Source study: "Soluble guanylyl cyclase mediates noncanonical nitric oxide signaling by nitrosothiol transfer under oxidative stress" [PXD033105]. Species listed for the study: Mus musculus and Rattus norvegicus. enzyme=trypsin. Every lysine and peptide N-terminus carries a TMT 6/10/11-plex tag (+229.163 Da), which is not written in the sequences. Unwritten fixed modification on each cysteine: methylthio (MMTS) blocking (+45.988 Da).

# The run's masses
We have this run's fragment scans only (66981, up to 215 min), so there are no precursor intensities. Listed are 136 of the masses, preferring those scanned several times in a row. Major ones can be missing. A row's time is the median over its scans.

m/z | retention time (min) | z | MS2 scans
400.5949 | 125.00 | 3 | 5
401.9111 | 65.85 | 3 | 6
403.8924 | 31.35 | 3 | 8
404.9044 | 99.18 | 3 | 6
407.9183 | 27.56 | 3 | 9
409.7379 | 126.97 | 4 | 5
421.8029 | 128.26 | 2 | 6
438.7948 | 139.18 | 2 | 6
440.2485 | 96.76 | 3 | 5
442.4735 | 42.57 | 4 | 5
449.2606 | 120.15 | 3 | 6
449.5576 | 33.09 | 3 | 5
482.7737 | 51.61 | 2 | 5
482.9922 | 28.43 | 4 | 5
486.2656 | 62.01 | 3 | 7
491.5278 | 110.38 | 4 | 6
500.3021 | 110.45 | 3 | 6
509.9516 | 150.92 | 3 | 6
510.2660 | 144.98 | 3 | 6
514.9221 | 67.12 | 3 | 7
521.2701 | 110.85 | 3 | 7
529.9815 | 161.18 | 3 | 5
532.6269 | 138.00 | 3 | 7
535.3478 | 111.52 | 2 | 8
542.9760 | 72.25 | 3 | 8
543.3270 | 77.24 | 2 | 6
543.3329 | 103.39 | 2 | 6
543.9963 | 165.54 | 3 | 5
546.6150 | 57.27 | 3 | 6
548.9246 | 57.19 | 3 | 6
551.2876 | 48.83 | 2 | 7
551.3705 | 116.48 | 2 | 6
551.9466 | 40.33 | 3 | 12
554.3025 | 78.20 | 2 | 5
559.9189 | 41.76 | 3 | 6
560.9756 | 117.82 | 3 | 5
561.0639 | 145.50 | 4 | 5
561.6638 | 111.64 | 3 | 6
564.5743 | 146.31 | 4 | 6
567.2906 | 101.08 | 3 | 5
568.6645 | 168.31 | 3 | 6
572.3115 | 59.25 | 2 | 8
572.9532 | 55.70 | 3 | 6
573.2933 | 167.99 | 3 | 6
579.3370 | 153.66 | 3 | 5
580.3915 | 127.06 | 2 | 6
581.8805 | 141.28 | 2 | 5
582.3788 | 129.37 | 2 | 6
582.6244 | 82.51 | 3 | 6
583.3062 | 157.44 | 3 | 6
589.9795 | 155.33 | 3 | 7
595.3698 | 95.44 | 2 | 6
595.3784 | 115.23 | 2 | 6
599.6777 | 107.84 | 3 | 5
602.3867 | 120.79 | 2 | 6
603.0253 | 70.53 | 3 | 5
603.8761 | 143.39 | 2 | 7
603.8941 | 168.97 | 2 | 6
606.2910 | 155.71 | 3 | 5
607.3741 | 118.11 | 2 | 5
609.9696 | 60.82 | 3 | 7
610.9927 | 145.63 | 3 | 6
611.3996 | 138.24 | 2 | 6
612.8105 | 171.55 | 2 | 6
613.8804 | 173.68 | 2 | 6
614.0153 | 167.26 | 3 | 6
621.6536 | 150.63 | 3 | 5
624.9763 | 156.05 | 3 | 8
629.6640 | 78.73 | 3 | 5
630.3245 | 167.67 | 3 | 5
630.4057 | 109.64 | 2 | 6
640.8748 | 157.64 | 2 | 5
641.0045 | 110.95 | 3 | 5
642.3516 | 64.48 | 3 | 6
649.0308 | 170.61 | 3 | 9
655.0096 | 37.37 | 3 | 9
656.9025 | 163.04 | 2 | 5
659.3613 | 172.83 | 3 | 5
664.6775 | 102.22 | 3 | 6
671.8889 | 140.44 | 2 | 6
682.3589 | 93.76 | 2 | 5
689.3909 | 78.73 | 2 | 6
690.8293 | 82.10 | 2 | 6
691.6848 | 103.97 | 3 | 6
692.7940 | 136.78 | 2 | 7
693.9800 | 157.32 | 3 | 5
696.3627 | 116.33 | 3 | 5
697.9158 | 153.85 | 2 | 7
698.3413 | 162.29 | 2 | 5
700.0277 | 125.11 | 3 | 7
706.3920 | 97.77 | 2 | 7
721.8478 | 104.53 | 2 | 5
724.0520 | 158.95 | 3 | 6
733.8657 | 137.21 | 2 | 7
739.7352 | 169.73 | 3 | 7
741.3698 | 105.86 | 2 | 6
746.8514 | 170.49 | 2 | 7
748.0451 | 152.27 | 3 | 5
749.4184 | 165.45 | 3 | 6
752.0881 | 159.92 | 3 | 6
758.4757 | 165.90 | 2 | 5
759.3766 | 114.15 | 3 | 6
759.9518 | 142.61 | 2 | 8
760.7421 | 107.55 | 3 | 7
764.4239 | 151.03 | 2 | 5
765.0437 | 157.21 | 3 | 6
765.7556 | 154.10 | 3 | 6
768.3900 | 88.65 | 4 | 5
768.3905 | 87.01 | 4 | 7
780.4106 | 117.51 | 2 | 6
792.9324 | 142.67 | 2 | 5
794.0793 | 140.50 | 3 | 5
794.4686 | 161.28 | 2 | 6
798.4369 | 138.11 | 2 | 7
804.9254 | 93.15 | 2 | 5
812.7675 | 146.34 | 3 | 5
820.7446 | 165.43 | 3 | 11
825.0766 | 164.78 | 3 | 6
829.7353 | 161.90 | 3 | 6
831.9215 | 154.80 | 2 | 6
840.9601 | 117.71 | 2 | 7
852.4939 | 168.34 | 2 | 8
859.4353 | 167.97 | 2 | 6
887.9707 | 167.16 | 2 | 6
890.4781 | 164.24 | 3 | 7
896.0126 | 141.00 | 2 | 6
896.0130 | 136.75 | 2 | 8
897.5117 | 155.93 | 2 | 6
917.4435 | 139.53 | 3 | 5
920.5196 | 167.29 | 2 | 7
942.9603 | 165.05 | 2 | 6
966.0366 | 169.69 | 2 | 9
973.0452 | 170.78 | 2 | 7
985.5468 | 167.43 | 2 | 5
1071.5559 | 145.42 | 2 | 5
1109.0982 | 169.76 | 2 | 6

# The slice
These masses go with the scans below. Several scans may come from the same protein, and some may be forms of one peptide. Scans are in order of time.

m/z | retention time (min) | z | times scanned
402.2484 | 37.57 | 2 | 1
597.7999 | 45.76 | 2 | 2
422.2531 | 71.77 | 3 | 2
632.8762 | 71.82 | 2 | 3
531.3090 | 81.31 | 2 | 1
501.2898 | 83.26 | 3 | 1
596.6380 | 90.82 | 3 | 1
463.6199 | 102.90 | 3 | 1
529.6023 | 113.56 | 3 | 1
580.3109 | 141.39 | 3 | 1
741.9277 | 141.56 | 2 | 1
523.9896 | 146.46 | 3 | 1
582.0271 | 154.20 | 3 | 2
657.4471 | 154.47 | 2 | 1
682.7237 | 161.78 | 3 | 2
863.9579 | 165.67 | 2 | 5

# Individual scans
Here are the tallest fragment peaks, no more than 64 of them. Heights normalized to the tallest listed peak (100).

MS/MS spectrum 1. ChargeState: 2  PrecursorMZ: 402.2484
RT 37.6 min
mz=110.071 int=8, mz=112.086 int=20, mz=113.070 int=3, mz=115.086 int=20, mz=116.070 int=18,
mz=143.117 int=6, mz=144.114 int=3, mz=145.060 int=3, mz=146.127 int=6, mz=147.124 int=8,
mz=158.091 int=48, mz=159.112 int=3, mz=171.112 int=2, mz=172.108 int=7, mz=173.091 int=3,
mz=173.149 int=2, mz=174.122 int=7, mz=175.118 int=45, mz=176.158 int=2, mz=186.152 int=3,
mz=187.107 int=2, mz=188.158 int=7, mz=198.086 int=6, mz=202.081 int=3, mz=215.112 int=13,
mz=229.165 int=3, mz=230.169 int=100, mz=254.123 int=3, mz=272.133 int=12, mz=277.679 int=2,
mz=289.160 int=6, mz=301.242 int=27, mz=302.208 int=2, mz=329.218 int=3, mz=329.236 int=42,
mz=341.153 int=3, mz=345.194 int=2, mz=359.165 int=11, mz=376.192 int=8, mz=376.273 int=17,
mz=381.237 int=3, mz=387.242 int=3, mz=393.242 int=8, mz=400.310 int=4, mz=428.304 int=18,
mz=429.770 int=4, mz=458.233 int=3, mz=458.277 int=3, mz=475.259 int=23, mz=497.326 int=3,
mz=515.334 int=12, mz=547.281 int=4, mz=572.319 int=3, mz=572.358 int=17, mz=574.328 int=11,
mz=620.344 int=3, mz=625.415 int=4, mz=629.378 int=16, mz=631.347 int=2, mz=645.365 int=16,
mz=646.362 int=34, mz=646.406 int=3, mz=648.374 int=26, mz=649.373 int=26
ID: no reliable match

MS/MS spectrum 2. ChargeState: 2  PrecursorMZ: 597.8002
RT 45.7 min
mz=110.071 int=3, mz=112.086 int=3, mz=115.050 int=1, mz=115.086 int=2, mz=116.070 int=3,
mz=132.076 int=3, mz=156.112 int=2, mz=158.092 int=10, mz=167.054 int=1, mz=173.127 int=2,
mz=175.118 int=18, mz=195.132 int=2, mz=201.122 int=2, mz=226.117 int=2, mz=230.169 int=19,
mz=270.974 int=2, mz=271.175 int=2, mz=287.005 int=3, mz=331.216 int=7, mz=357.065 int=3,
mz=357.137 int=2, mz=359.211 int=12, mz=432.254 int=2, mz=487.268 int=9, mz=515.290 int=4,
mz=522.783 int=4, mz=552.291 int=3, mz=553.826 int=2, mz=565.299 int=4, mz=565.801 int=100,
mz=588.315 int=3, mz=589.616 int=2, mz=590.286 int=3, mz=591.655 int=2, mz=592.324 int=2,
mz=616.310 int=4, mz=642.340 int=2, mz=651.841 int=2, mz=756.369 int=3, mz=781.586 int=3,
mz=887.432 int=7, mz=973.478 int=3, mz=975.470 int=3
ID: EQEM[Oxidation]GSLR [high]
Interpreted peaks: {"R-NH3 immonium": 112.09, "y1-NH3": 158.09, "y1": 175.12, "whole tag": 230.17, "y2-NH3": 271.18, "a1": 331.22, "b1": 359.21, "y4": 432.25, "b2": 487.27, "y5-CH4SO": 515.29, "p-CH4SO(2+)": 565.80, "a3": 588.32, "b3": 616.31, "b5-CH4SO": 756.37}

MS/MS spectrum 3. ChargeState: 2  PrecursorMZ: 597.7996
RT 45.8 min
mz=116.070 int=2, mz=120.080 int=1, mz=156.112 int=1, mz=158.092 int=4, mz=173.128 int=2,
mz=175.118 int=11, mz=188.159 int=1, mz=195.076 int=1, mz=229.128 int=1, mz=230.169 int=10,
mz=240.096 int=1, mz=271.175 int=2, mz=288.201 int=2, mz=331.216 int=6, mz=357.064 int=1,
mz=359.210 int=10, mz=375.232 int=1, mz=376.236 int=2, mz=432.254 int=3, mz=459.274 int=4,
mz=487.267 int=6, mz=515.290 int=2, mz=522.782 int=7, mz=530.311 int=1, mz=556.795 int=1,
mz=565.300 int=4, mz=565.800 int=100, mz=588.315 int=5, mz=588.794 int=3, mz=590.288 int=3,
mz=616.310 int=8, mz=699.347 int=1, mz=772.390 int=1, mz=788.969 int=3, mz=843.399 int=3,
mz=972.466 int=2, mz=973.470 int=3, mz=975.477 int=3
Same precursor as scan 2 and at about the same time. The peaks in common include that scan's b1, b2, b3, y1 and y4.
ID: EQEM[Oxidation]GSLR [high]
Interpreted peaks: {"y1-NH3": 158.09, "y1": 175.12, "whole tag": 230.17, "y2-NH3": 271.18, "y2": 288.20, "a1": 331.22, "b1": 359.21, "y3": 375.23, "y4": 432.25, "a2": 459.27, "b2": 487.27, "y5-CH4SO": 515.29, "p-CH4SO(2+)": 565.80, "a3": 588.32, "p-H2O(2+)": 588.79, "b3": 616.31, "b4-CH4SO": 699.35, "y7-CH4SO": 772.39, "b6-CH4SO": 843.40}

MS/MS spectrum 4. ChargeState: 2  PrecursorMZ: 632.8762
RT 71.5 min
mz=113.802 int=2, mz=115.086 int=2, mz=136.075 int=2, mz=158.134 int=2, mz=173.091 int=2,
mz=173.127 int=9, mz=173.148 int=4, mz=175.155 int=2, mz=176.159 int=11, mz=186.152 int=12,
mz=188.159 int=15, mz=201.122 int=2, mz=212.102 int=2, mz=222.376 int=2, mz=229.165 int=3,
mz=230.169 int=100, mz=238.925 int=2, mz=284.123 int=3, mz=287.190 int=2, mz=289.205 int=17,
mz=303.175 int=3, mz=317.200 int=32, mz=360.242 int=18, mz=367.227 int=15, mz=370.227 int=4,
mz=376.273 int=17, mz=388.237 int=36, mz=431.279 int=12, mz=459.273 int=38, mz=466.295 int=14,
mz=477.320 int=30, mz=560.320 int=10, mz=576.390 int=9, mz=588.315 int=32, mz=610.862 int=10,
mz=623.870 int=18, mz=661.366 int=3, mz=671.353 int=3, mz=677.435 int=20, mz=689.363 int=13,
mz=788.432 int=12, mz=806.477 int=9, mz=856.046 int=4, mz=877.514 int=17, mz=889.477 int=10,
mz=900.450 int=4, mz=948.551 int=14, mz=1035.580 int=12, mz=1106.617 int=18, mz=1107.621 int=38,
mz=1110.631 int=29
ID: SAAETVTK [high]
Interpreted peaks: {"internal-TV-CO": 173.13, "internal-TV": 201.12, "whole tag": 230.17, "a1": 289.21, "b1": 317.20, "a2": 360.24, "b2-H2O": 370.23, "y1": 376.27, "b2": 388.24, "a3": 431.28, "b3": 459.27, "y2": 477.32, "a4": 560.32, "y3": 576.39, "b4": 588.32, "p-H2O(2+)": 623.87, "a5": 661.37, "b5-H2O": 671.35, "y4": 677.44, "b5": 689.36, "b6": 788.43, "y5": 806.48, "y6": 877.51, "b7": 889.48, "y7": 948.55}

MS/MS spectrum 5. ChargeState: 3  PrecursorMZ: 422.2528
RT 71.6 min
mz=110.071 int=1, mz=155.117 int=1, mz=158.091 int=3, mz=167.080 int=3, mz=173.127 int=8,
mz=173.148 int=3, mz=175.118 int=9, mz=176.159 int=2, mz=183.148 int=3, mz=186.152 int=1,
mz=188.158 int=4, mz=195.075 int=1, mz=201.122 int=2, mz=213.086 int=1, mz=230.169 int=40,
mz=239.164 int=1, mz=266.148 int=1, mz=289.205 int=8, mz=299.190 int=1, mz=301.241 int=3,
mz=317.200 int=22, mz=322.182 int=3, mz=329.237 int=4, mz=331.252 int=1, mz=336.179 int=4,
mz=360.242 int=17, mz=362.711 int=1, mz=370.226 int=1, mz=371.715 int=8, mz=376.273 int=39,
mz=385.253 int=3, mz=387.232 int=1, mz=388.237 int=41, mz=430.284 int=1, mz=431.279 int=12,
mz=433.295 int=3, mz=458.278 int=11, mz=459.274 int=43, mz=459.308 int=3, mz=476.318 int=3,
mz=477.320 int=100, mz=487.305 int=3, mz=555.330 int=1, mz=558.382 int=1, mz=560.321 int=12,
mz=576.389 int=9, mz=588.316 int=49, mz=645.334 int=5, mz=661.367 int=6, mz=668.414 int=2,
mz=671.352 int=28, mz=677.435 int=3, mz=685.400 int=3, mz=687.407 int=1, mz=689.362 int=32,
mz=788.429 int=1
The same neutral mass as scan 4, at another charge and at about the same time. Shared peaks include that scan's b3, b4, b5, b6, y1, y2, y3 and y4.
ID: SAAETVTK [high]
Interpreted peaks: {"internal-TV-CO": 173.13, "internal-TV": 201.12, "whole tag": 230.17, "y2(2+)": 239.16, "a1": 289.21, "b1": 317.20, "a2": 360.24, "b2-H2O": 370.23, "y1": 376.27, "b2": 388.24, "a3": 431.28, "b3": 459.27, "y2-H2O": 459.31, "y2": 477.32, "y3-H2O": 558.38, "a4": 560.32, "y3": 576.39, "b4": 588.32, "a5": 661.37, "b5-H2O": 671.35, "y4": 677.44, "b5": 689.36, "b6": 788.43}

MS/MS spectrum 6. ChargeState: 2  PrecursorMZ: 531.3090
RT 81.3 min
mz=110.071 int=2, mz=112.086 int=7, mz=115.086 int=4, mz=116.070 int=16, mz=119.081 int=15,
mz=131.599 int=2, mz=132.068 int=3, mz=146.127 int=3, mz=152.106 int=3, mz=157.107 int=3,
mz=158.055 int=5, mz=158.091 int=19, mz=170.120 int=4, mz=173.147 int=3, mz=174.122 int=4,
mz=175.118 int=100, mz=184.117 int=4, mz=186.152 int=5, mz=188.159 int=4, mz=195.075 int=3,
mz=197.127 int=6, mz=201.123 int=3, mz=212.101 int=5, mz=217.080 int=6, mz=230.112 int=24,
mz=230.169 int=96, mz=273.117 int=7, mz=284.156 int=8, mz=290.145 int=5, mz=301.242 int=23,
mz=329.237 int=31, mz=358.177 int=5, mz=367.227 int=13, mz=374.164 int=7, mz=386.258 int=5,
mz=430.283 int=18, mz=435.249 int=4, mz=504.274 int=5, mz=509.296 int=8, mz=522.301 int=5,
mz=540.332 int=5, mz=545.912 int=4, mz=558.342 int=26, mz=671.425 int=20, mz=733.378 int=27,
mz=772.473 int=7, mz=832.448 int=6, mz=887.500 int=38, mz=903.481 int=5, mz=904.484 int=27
ID: VTQLTDR [high]
Interpreted peaks: {"R-NH3 immonium": 112.09, "y1-H2O": 157.11, "y1-NH3": 158.09, "y1": 175.12, "internal-TQ-H2O": 212.10, "internal-TD": 217.08, "internal-TQ": 230.11, "whole tag": 230.17, "y2-NH3": 273.12, "y2": 290.15, "a1": 301.24, "b1": 329.24, "y3-NH3": 374.16, "b2": 430.28, "y4": 504.27, "p-H2O(2+)": 522.30, "b3-H2O": 540.33, "b3": 558.34, "b4": 671.43, "y6": 733.38, "b5": 772.47, "b6": 887.50}

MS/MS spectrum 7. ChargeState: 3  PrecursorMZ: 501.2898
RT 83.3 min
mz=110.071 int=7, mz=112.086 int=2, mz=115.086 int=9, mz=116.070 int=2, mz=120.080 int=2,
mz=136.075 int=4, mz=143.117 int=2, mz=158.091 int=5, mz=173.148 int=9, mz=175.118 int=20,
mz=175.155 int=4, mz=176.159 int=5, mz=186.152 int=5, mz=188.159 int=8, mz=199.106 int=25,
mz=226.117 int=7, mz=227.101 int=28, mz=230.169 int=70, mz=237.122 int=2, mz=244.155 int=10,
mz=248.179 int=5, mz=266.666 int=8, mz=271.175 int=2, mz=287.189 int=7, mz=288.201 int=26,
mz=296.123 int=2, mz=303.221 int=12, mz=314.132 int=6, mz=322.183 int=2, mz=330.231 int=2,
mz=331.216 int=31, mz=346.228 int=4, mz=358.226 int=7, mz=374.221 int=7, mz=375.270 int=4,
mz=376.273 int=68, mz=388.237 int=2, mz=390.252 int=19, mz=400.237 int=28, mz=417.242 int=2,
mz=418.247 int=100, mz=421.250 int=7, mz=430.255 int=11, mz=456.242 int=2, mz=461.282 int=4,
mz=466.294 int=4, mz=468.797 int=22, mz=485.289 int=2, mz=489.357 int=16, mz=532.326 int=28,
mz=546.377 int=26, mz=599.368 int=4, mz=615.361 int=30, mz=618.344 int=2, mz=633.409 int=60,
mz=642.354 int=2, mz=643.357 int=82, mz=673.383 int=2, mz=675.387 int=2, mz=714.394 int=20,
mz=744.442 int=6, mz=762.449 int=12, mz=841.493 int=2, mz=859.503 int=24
ID: TSPQPESGIK [high]
Interpreted peaks: {"internal-PE-CO": 199.11, "internal-PQ": 226.12, "internal-PE": 227.10, "whole tag": 230.17, "internal-PES-H2O": 296.12, "a1": 303.22, "internal-PES": 314.13, "b1": 331.22, "y1": 376.27, "a2": 390.25, "b2-H2O": 400.24, "b2": 418.25, "y6-H2O(2+)": 421.25, "y6(2+)": 430.26, "y2": 489.36, "y3": 546.38, "a4": 615.36, "y4": 633.41, "b4": 643.36, "y5-H2O": 744.44, "y5": 762.45, "y6-H2O": 841.49, "y6": 859.50}

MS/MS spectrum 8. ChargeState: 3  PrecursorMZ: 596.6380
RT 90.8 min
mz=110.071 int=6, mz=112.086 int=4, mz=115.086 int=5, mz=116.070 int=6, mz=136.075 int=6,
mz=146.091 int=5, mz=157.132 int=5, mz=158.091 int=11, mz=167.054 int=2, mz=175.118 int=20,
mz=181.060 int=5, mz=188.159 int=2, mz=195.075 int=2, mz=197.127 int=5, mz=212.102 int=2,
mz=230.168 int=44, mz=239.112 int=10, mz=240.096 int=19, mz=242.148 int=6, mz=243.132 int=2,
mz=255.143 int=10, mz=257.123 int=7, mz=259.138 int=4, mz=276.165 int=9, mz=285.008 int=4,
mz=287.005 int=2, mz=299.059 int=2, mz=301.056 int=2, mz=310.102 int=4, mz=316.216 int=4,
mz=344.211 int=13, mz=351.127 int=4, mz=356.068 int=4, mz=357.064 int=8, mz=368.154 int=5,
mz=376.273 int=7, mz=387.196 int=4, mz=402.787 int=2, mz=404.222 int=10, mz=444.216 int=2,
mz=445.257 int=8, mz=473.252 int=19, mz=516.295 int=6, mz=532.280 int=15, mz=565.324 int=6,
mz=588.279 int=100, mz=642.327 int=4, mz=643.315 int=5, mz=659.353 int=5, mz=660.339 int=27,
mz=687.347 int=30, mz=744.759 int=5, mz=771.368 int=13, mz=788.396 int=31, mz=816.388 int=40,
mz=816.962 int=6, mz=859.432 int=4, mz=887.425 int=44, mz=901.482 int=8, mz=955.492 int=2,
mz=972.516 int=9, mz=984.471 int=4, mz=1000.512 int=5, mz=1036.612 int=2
ID: NEDVEALQQQQTR [high]
Interpreted peaks: {"R-NH3 immonium": 112.09, "y1-NH3": 158.09, "y1": 175.12, "whole tag": 230.17, "internal-LQ": 242.15, "internal-QQ": 257.12, "y2-NH3": 259.14, "y2": 276.17, "a1": 316.22, "b1": 344.21, "y3-NH3": 387.20, "y3": 404.22, "a2": 445.26, "b2": 473.25, "y4": 532.28, "b3": 588.28, "y5-H2O": 642.33, "y5-NH3": 643.32, "a4": 659.35, "y5": 660.34, "b4": 687.35, "y6-NH3": 771.37, "y6": 788.40, "b5": 816.39, "a6": 859.43, "b6": 887.43, "y7": 901.48, "y8-NH3": 955.49, "y8": 972.52, "b7": 1000.51}

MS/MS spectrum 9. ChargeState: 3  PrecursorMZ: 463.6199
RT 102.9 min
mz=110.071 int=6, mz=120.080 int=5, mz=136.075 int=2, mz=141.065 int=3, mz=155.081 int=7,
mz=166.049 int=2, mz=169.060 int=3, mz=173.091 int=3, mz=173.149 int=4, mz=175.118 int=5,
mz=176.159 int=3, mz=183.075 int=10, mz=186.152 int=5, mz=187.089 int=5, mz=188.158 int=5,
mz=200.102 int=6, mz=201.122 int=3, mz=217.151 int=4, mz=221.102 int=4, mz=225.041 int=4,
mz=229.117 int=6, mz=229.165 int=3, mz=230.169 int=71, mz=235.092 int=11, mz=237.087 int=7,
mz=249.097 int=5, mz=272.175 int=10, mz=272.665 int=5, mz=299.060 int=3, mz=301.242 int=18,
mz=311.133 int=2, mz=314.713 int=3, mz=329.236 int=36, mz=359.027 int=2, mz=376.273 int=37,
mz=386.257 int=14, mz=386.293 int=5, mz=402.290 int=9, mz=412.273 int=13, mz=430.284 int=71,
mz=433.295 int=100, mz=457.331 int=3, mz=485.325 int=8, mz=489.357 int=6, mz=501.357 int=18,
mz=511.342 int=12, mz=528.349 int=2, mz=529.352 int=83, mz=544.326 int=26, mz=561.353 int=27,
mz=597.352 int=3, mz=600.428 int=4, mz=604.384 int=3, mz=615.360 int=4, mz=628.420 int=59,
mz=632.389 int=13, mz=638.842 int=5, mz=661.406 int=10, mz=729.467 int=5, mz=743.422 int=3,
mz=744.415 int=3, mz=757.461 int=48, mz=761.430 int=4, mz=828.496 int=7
ID: VTVVEAQGK [high]
Interpreted peaks: {"internal-AQ": 200.10, "internal-TV": 201.12, "y2(2+)": 217.15, "internal-VE": 229.12, "whole tag": 230.17, "y3-NH3(2+)": 272.67, "a1": 301.24, "b1": 329.24, "y1": 376.27, "a2": 402.29, "b2-H2O": 412.27, "b2": 430.28, "y2": 433.30, "a3": 501.36, "b3-H2O": 511.34, "b3": 529.35, "y3-NH3": 544.33, "y3": 561.35, "a4": 600.43, "y4-NH3": 615.36, "b4": 628.42, "y4": 632.39, "a5": 729.47, "y5-H2O": 743.42, "b5": 757.46, "y5": 761.43, "b6": 828.50}

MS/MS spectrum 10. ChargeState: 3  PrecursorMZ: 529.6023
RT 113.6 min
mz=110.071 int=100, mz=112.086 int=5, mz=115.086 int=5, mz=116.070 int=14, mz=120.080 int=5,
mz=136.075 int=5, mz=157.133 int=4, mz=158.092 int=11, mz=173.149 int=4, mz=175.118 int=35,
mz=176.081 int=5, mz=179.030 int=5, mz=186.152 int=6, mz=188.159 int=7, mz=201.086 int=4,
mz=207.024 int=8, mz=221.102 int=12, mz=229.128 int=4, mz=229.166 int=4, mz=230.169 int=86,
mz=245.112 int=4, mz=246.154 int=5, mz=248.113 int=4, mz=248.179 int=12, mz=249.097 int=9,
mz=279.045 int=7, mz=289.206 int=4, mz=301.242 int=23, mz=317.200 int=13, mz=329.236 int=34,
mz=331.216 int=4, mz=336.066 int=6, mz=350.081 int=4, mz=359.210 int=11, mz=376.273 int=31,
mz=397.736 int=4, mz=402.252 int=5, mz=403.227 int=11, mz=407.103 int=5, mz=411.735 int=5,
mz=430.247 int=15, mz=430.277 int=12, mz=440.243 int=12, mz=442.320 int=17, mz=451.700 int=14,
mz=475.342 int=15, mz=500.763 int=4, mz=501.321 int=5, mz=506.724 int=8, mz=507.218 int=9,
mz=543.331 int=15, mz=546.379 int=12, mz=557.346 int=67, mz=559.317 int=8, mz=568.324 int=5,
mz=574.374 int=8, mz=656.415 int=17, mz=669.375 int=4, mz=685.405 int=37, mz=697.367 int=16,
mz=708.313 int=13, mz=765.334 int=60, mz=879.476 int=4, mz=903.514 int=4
ID: VIDQHGCEAIAR [high]
Interpreted peaks: {"H immonium": 110.07, "R-NH3 immonium": 112.09, "y1-NH3": 158.09, "y1": 175.12, "internal-GC-CO": 179.03, "internal-EA": 201.09, "internal-GC": 207.02, "y2-NH3": 229.13, "whole tag": 230.17, "y2": 246.15, "internal-CE": 279.05, "a1": 301.24, "b1": 329.24, "internal-GCE": 336.07, "internal-CEA": 350.08, "internal-GCEA": 407.10, "b5(2+)": 411.74, "y4": 430.28, "b6(2+)": 440.24, "b2": 442.32, "y8(2+)": 451.70, "y9-H2O(2+)": 506.72, "y9-NH3(2+)": 507.22, "b3": 557.35, "y5": 559.32, "b4": 685.41, "y6": 708.31, "y7": 765.33, "b6": 879.48}

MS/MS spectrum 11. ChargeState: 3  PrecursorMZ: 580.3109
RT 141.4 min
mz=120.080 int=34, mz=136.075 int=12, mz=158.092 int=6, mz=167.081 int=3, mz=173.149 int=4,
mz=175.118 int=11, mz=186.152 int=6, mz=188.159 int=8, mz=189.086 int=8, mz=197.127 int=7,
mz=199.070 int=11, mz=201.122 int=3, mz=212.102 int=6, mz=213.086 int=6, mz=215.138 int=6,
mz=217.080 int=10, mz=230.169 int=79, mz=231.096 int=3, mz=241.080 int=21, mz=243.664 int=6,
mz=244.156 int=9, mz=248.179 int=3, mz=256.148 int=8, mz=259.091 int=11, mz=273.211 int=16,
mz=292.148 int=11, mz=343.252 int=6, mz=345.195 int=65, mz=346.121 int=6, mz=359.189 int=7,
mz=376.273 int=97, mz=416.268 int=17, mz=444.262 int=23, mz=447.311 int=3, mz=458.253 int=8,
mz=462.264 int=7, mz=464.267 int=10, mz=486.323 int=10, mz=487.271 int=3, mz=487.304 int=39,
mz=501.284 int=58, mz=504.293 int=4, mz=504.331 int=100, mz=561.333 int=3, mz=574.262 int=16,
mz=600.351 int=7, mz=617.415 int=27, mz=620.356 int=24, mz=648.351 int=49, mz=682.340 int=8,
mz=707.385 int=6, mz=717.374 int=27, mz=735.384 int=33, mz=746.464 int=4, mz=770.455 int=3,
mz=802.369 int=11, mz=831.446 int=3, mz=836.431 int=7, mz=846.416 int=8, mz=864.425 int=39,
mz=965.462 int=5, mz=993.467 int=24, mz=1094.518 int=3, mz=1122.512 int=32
ID: DVGFSEEELQK [high]
Interpreted peaks: {"F immonium": 120.08, "internal-SE-CO": 189.09, "internal-SE-H2O": 199.07, "internal-SE": 217.08, "whole tag": 230.17, "internal-EE-CO": 231.10, "internal-EE-H2O": 241.08, "y2-NH3(2+)": 244.16, "internal-EE": 259.09, "b1": 345.20, "internal-SEE": 346.12, "y1": 376.27, "a2": 416.27, "b2": 444.26, "y2-H2O": 486.32, "y2-NH3": 487.30, "b3": 501.28, "y2": 504.33, "y3": 617.42, "a4": 620.36, "b4": 648.35, "a5": 707.39, "b5-H2O": 717.37, "b5": 735.38, "y4": 746.46, "a6": 836.43, "b6-H2O": 846.42, "b6": 864.43, "b7": 993.47, "a8": 1094.52, "b8": 1122.51}
Looks chimeric with: GGDDLDPNYVLSSR (3+), giving y1 175.12, y4 462.26, y5 561.33, b4 574.26, b6 802.37

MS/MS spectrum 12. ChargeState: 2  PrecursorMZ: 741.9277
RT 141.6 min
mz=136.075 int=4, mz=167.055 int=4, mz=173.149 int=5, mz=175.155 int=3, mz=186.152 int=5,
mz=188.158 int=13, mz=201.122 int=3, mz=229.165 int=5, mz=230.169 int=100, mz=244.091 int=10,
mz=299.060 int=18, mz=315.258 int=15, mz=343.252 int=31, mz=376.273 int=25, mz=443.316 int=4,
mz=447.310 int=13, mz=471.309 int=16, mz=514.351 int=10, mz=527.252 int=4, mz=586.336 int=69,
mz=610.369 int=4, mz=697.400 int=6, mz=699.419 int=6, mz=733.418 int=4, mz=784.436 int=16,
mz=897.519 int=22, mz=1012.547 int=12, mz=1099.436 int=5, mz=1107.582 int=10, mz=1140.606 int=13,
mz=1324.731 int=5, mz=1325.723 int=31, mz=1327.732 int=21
ID: LQDISSYAK [high]
Interpreted peaks: {"Y immonium": 136.08, "internal-IS": 201.12, "whole tag": 230.17, "internal-QD": 244.09, "a1": 315.26, "b1": 343.25, "y1": 376.27, "a2": 443.32, "y2": 447.31, "b2": 471.31, "b3": 586.34, "y3": 610.37, "y4": 697.40, "b4": 699.42, "p-NH3(2+)": 733.42, "y5": 784.44, "y6": 897.52, "y7": 1012.55, "b8": 1107.58, "y8": 1140.61}

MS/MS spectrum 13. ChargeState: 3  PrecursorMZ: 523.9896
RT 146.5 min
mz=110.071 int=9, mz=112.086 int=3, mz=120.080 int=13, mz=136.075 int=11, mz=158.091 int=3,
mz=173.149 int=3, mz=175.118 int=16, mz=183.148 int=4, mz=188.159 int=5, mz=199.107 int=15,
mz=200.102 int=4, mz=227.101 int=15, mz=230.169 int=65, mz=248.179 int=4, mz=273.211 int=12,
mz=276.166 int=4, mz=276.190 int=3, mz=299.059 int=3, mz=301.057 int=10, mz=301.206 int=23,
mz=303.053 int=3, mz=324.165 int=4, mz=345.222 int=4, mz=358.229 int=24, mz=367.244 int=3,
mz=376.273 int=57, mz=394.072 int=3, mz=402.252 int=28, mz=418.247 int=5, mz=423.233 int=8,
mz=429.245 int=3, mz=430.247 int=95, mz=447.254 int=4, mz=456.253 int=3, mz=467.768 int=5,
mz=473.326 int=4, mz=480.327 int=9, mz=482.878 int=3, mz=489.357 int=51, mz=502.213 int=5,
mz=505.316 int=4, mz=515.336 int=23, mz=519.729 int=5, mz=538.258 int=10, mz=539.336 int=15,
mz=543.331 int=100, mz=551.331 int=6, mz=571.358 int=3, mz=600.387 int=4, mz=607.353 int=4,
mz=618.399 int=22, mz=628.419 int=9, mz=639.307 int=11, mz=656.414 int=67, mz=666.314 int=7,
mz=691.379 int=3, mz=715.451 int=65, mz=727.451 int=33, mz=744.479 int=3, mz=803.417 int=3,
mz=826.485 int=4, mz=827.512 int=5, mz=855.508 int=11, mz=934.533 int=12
ID: AELIAQPELK [high]
Interpreted peaks: {"internal-PE-CO": 199.11, "internal-AQ": 200.10, "internal-PE": 227.10, "whole tag": 230.17, "a1": 273.21, "b1": 301.21, "y4(2+)": 358.23, "y1": 376.27, "a2": 402.25, "b2": 430.25, "y2": 489.36, "y7-H2O(2+)": 505.32, "a3": 515.34, "b3": 543.33, "y3-H2O": 600.39, "y3": 618.40, "a4": 628.42, "b4": 656.41, "y4": 715.45, "b5": 727.45, "y5-NH3": 826.49, "a6": 827.51, "b6": 855.51}

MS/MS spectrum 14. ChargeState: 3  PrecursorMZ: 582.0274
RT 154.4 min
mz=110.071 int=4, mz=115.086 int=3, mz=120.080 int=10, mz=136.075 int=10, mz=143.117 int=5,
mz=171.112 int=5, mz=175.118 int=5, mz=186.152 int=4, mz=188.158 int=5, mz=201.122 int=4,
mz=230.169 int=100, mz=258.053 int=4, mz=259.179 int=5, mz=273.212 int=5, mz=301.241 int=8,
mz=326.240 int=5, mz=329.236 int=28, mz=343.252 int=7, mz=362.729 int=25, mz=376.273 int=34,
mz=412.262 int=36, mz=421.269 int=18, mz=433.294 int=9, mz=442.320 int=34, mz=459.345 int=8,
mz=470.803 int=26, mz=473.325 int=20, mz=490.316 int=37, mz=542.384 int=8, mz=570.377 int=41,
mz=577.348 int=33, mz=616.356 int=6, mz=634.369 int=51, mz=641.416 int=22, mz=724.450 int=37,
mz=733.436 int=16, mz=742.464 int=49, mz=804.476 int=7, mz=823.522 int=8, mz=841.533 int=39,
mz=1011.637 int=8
ID: VLQATVVAVGSGGK [high]
Interpreted peaks: {"internal-VA-CO": 143.12, "internal-VA": 171.11, "internal-TV": 201.12, "whole tag": 230.17, "a1": 301.24, "b1": 329.24, "y1": 376.27, "y2": 433.29, "b2": 442.32, "y3": 490.32, "a3": 542.38, "b3": 570.38, "y4": 577.35, "y5-H2O": 616.36, "y5": 634.37, "b4": 641.42, "b5-H2O": 724.45, "y6": 733.44, "b5": 742.46, "y7": 804.48, "b6-H2O": 823.52, "b6": 841.53, "b8": 1011.64}

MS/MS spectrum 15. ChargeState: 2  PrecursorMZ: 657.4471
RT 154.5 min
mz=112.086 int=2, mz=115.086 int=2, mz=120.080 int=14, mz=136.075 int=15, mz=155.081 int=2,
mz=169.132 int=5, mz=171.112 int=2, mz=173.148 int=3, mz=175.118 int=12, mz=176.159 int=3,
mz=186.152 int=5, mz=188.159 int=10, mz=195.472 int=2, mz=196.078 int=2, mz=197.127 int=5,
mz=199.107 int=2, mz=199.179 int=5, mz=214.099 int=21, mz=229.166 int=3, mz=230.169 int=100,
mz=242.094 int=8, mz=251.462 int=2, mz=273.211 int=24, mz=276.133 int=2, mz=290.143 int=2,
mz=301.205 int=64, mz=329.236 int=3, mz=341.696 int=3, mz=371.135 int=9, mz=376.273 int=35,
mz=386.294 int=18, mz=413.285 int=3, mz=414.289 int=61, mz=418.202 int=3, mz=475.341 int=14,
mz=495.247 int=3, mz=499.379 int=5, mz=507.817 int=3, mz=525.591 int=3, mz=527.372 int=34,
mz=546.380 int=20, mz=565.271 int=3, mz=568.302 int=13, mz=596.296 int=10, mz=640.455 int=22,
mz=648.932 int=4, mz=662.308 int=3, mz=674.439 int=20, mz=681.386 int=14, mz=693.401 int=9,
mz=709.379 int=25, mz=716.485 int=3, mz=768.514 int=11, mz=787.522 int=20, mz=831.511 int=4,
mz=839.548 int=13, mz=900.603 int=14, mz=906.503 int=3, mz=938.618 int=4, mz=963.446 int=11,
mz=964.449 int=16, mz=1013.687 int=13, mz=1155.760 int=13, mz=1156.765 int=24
ID: ALLIQAVK [high]
Interpreted peaks: {"internal-AV": 171.11, "whole tag": 230.17, "a1": 273.21, "b1": 301.21, "y1": 376.27, "a2": 386.29, "b2": 414.29, "y2": 475.34, "a3": 499.38, "b3": 527.37, "y3": 546.38, "b4": 640.46, "p-NH3(2+)": 648.93, "y4": 674.44, "b5": 768.51, "y5": 787.52, "b6": 839.55, "y6": 900.60, "b7": 938.62, "y7": 1013.69}

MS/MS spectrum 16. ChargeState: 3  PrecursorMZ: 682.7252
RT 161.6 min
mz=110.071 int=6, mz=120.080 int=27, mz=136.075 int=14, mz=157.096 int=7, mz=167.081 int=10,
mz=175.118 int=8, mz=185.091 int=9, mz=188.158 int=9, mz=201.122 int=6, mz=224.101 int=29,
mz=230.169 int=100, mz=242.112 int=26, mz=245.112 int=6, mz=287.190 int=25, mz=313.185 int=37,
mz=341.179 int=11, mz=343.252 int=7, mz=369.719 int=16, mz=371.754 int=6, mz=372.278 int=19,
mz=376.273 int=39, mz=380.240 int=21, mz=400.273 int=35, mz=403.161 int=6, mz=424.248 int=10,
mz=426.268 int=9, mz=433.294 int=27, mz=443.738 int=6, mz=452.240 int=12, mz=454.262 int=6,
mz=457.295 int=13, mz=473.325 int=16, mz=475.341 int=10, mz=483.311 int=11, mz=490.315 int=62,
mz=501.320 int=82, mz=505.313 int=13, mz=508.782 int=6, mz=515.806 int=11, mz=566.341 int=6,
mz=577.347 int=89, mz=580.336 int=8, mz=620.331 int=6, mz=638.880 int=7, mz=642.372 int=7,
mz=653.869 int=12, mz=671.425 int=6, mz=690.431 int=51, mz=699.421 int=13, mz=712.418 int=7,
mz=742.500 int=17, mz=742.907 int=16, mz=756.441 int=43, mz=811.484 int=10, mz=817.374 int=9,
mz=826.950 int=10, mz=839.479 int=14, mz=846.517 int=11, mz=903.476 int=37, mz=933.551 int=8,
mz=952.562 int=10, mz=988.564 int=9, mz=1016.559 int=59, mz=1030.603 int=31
ID: GLTPTGM[Oxidation]LPSGVLSGGK [high]
Interpreted peaks: {"internal-GV": 157.10, "internal-PS-H2O": 167.08, "internal-PS": 185.09, "internal-LS": 201.12, "internal-PSG-H2O": 224.10, "whole tag": 230.17, "internal-PSG": 242.11, "b1": 287.19, "internal-PSGV": 341.18, "a2": 372.28, "y1": 376.27, "b2": 400.27, "internal-PTGM[Oxidation]": 403.16, "y2": 433.29, "internal-PSGVL": 454.26, "a3": 473.33, "b3-H2O": 483.31, "y3": 490.32, "b3": 501.32, "y9(2+)": 515.81, "y4": 577.35, "a5": 671.43, "y5": 690.43, "b5": 699.42, "b6": 756.44, "b7-CH4SO": 839.48, "y7": 846.52, "b7": 903.48, "y8": 933.55, "b8-CH4SO": 952.56, "a8": 988.56, "b8": 1016.56, "y9": 1030.60}

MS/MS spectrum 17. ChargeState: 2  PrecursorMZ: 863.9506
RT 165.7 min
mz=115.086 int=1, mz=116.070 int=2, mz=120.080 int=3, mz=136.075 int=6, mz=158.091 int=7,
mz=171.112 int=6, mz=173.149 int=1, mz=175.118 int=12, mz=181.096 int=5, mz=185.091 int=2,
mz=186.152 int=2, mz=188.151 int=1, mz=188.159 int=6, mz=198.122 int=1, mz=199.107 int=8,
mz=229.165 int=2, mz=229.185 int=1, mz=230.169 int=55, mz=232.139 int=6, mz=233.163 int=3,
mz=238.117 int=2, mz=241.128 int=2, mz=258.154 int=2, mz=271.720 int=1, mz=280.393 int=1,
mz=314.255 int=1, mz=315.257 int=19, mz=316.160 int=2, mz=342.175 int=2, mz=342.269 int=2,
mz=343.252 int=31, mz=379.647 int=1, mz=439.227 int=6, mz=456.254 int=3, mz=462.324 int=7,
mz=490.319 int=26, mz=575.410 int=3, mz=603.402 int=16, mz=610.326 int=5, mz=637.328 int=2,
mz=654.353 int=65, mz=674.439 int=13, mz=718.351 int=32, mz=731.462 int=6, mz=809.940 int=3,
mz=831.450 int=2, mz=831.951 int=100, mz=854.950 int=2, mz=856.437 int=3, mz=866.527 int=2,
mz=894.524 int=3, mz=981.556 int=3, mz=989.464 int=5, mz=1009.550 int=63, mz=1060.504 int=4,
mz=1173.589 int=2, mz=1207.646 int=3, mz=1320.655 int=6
ID: LFLAGYDPTPTM[Oxidation]R [high]
Interpreted peaks: {"F immonium": 120.08, "Y immonium": 136.08, "y1-NH3": 158.09, "internal-PT-CO": 171.11, "y1": 175.12, "internal-PT-H2O": 181.10, "internal-PT": 199.11, "whole tag": 230.17, "y2-CH4SO": 258.15, "a1": 315.26, "b1": 343.25, "y4-CH4SO": 456.25, "a2": 462.32, "b2": 490.32, "a3": 575.41, "b3": 603.40, "y6-CH4SO": 654.35, "b4": 674.44, "y6": 718.35, "b5": 731.46, "p-CH4SO(2+)": 831.95, "p-H2O(2+)": 854.95, "a6": 866.53, "b6": 894.52, "a7": 981.56, "y9-CH4SO": 989.46, "b7": 1009.55, "y10-CH4SO": 1060.50, "y11-CH4SO": 1173.59, "b9": 1207.65, "y12-CH4SO": 1320.66}

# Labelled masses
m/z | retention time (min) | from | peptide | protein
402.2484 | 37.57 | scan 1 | unassigned | -
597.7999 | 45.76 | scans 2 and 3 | EQEM[Oxidation]GSLR | Rilpl1
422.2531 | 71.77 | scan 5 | SAAETVTK | Hspe1
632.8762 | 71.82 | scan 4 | SAAETVTK | Hspe1
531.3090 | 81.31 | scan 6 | VTQLTDR | Dsp
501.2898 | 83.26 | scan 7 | TSPQPESGIK | Rilpl1
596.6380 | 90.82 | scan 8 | NEDVEALQQQQTR | Rilpl1
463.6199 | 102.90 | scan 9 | VTVVEAQGK | Rilpl1
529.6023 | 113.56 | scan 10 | VIDQHGCEAIAR | Rilpl1
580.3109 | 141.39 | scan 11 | DVGFSEEELQK | Rilpl1
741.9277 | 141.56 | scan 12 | LQDISSYAK | Dsp
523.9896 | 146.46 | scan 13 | AELIAQPELK | Dsp
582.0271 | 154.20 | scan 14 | VLQATVVAVGSGGK | Hspe1
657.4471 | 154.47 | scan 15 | ALLIQAVK | Tprg1l
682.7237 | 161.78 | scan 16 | GLTPTGM[Oxidation]LPSGVLSGGK | Ppp3ca
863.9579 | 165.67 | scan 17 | LFLAGYDPTPTM[Oxidation]R | Vps26a

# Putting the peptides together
- Scans 2, 3, 7, 8, 9, 10 and 11: 6 peptides of RILP-like protein 1 (Rilpl1, D3ZUQ0, Rattus norvegicus). These scans cover residues 41-52, 141-151, 188-200, 212-220, 237-244 and 348-357 of its 406 residues.
- Scans 4, 5 and 14: 2 peptides of 10 kDa heat shock protein, mitochondrial (Hspe1, P26772, Rattus norvegicus). These scans cover residues 21-28 and 41-54 of its 102 residues.
- Scans 6, 12 and 13: 3 peptides of Desmoplakin (Dsp, F1LMV6, Rattus norvegicus). These scans cover residues 94-103, 867-873 and 2771-2779 of its 2877 residues.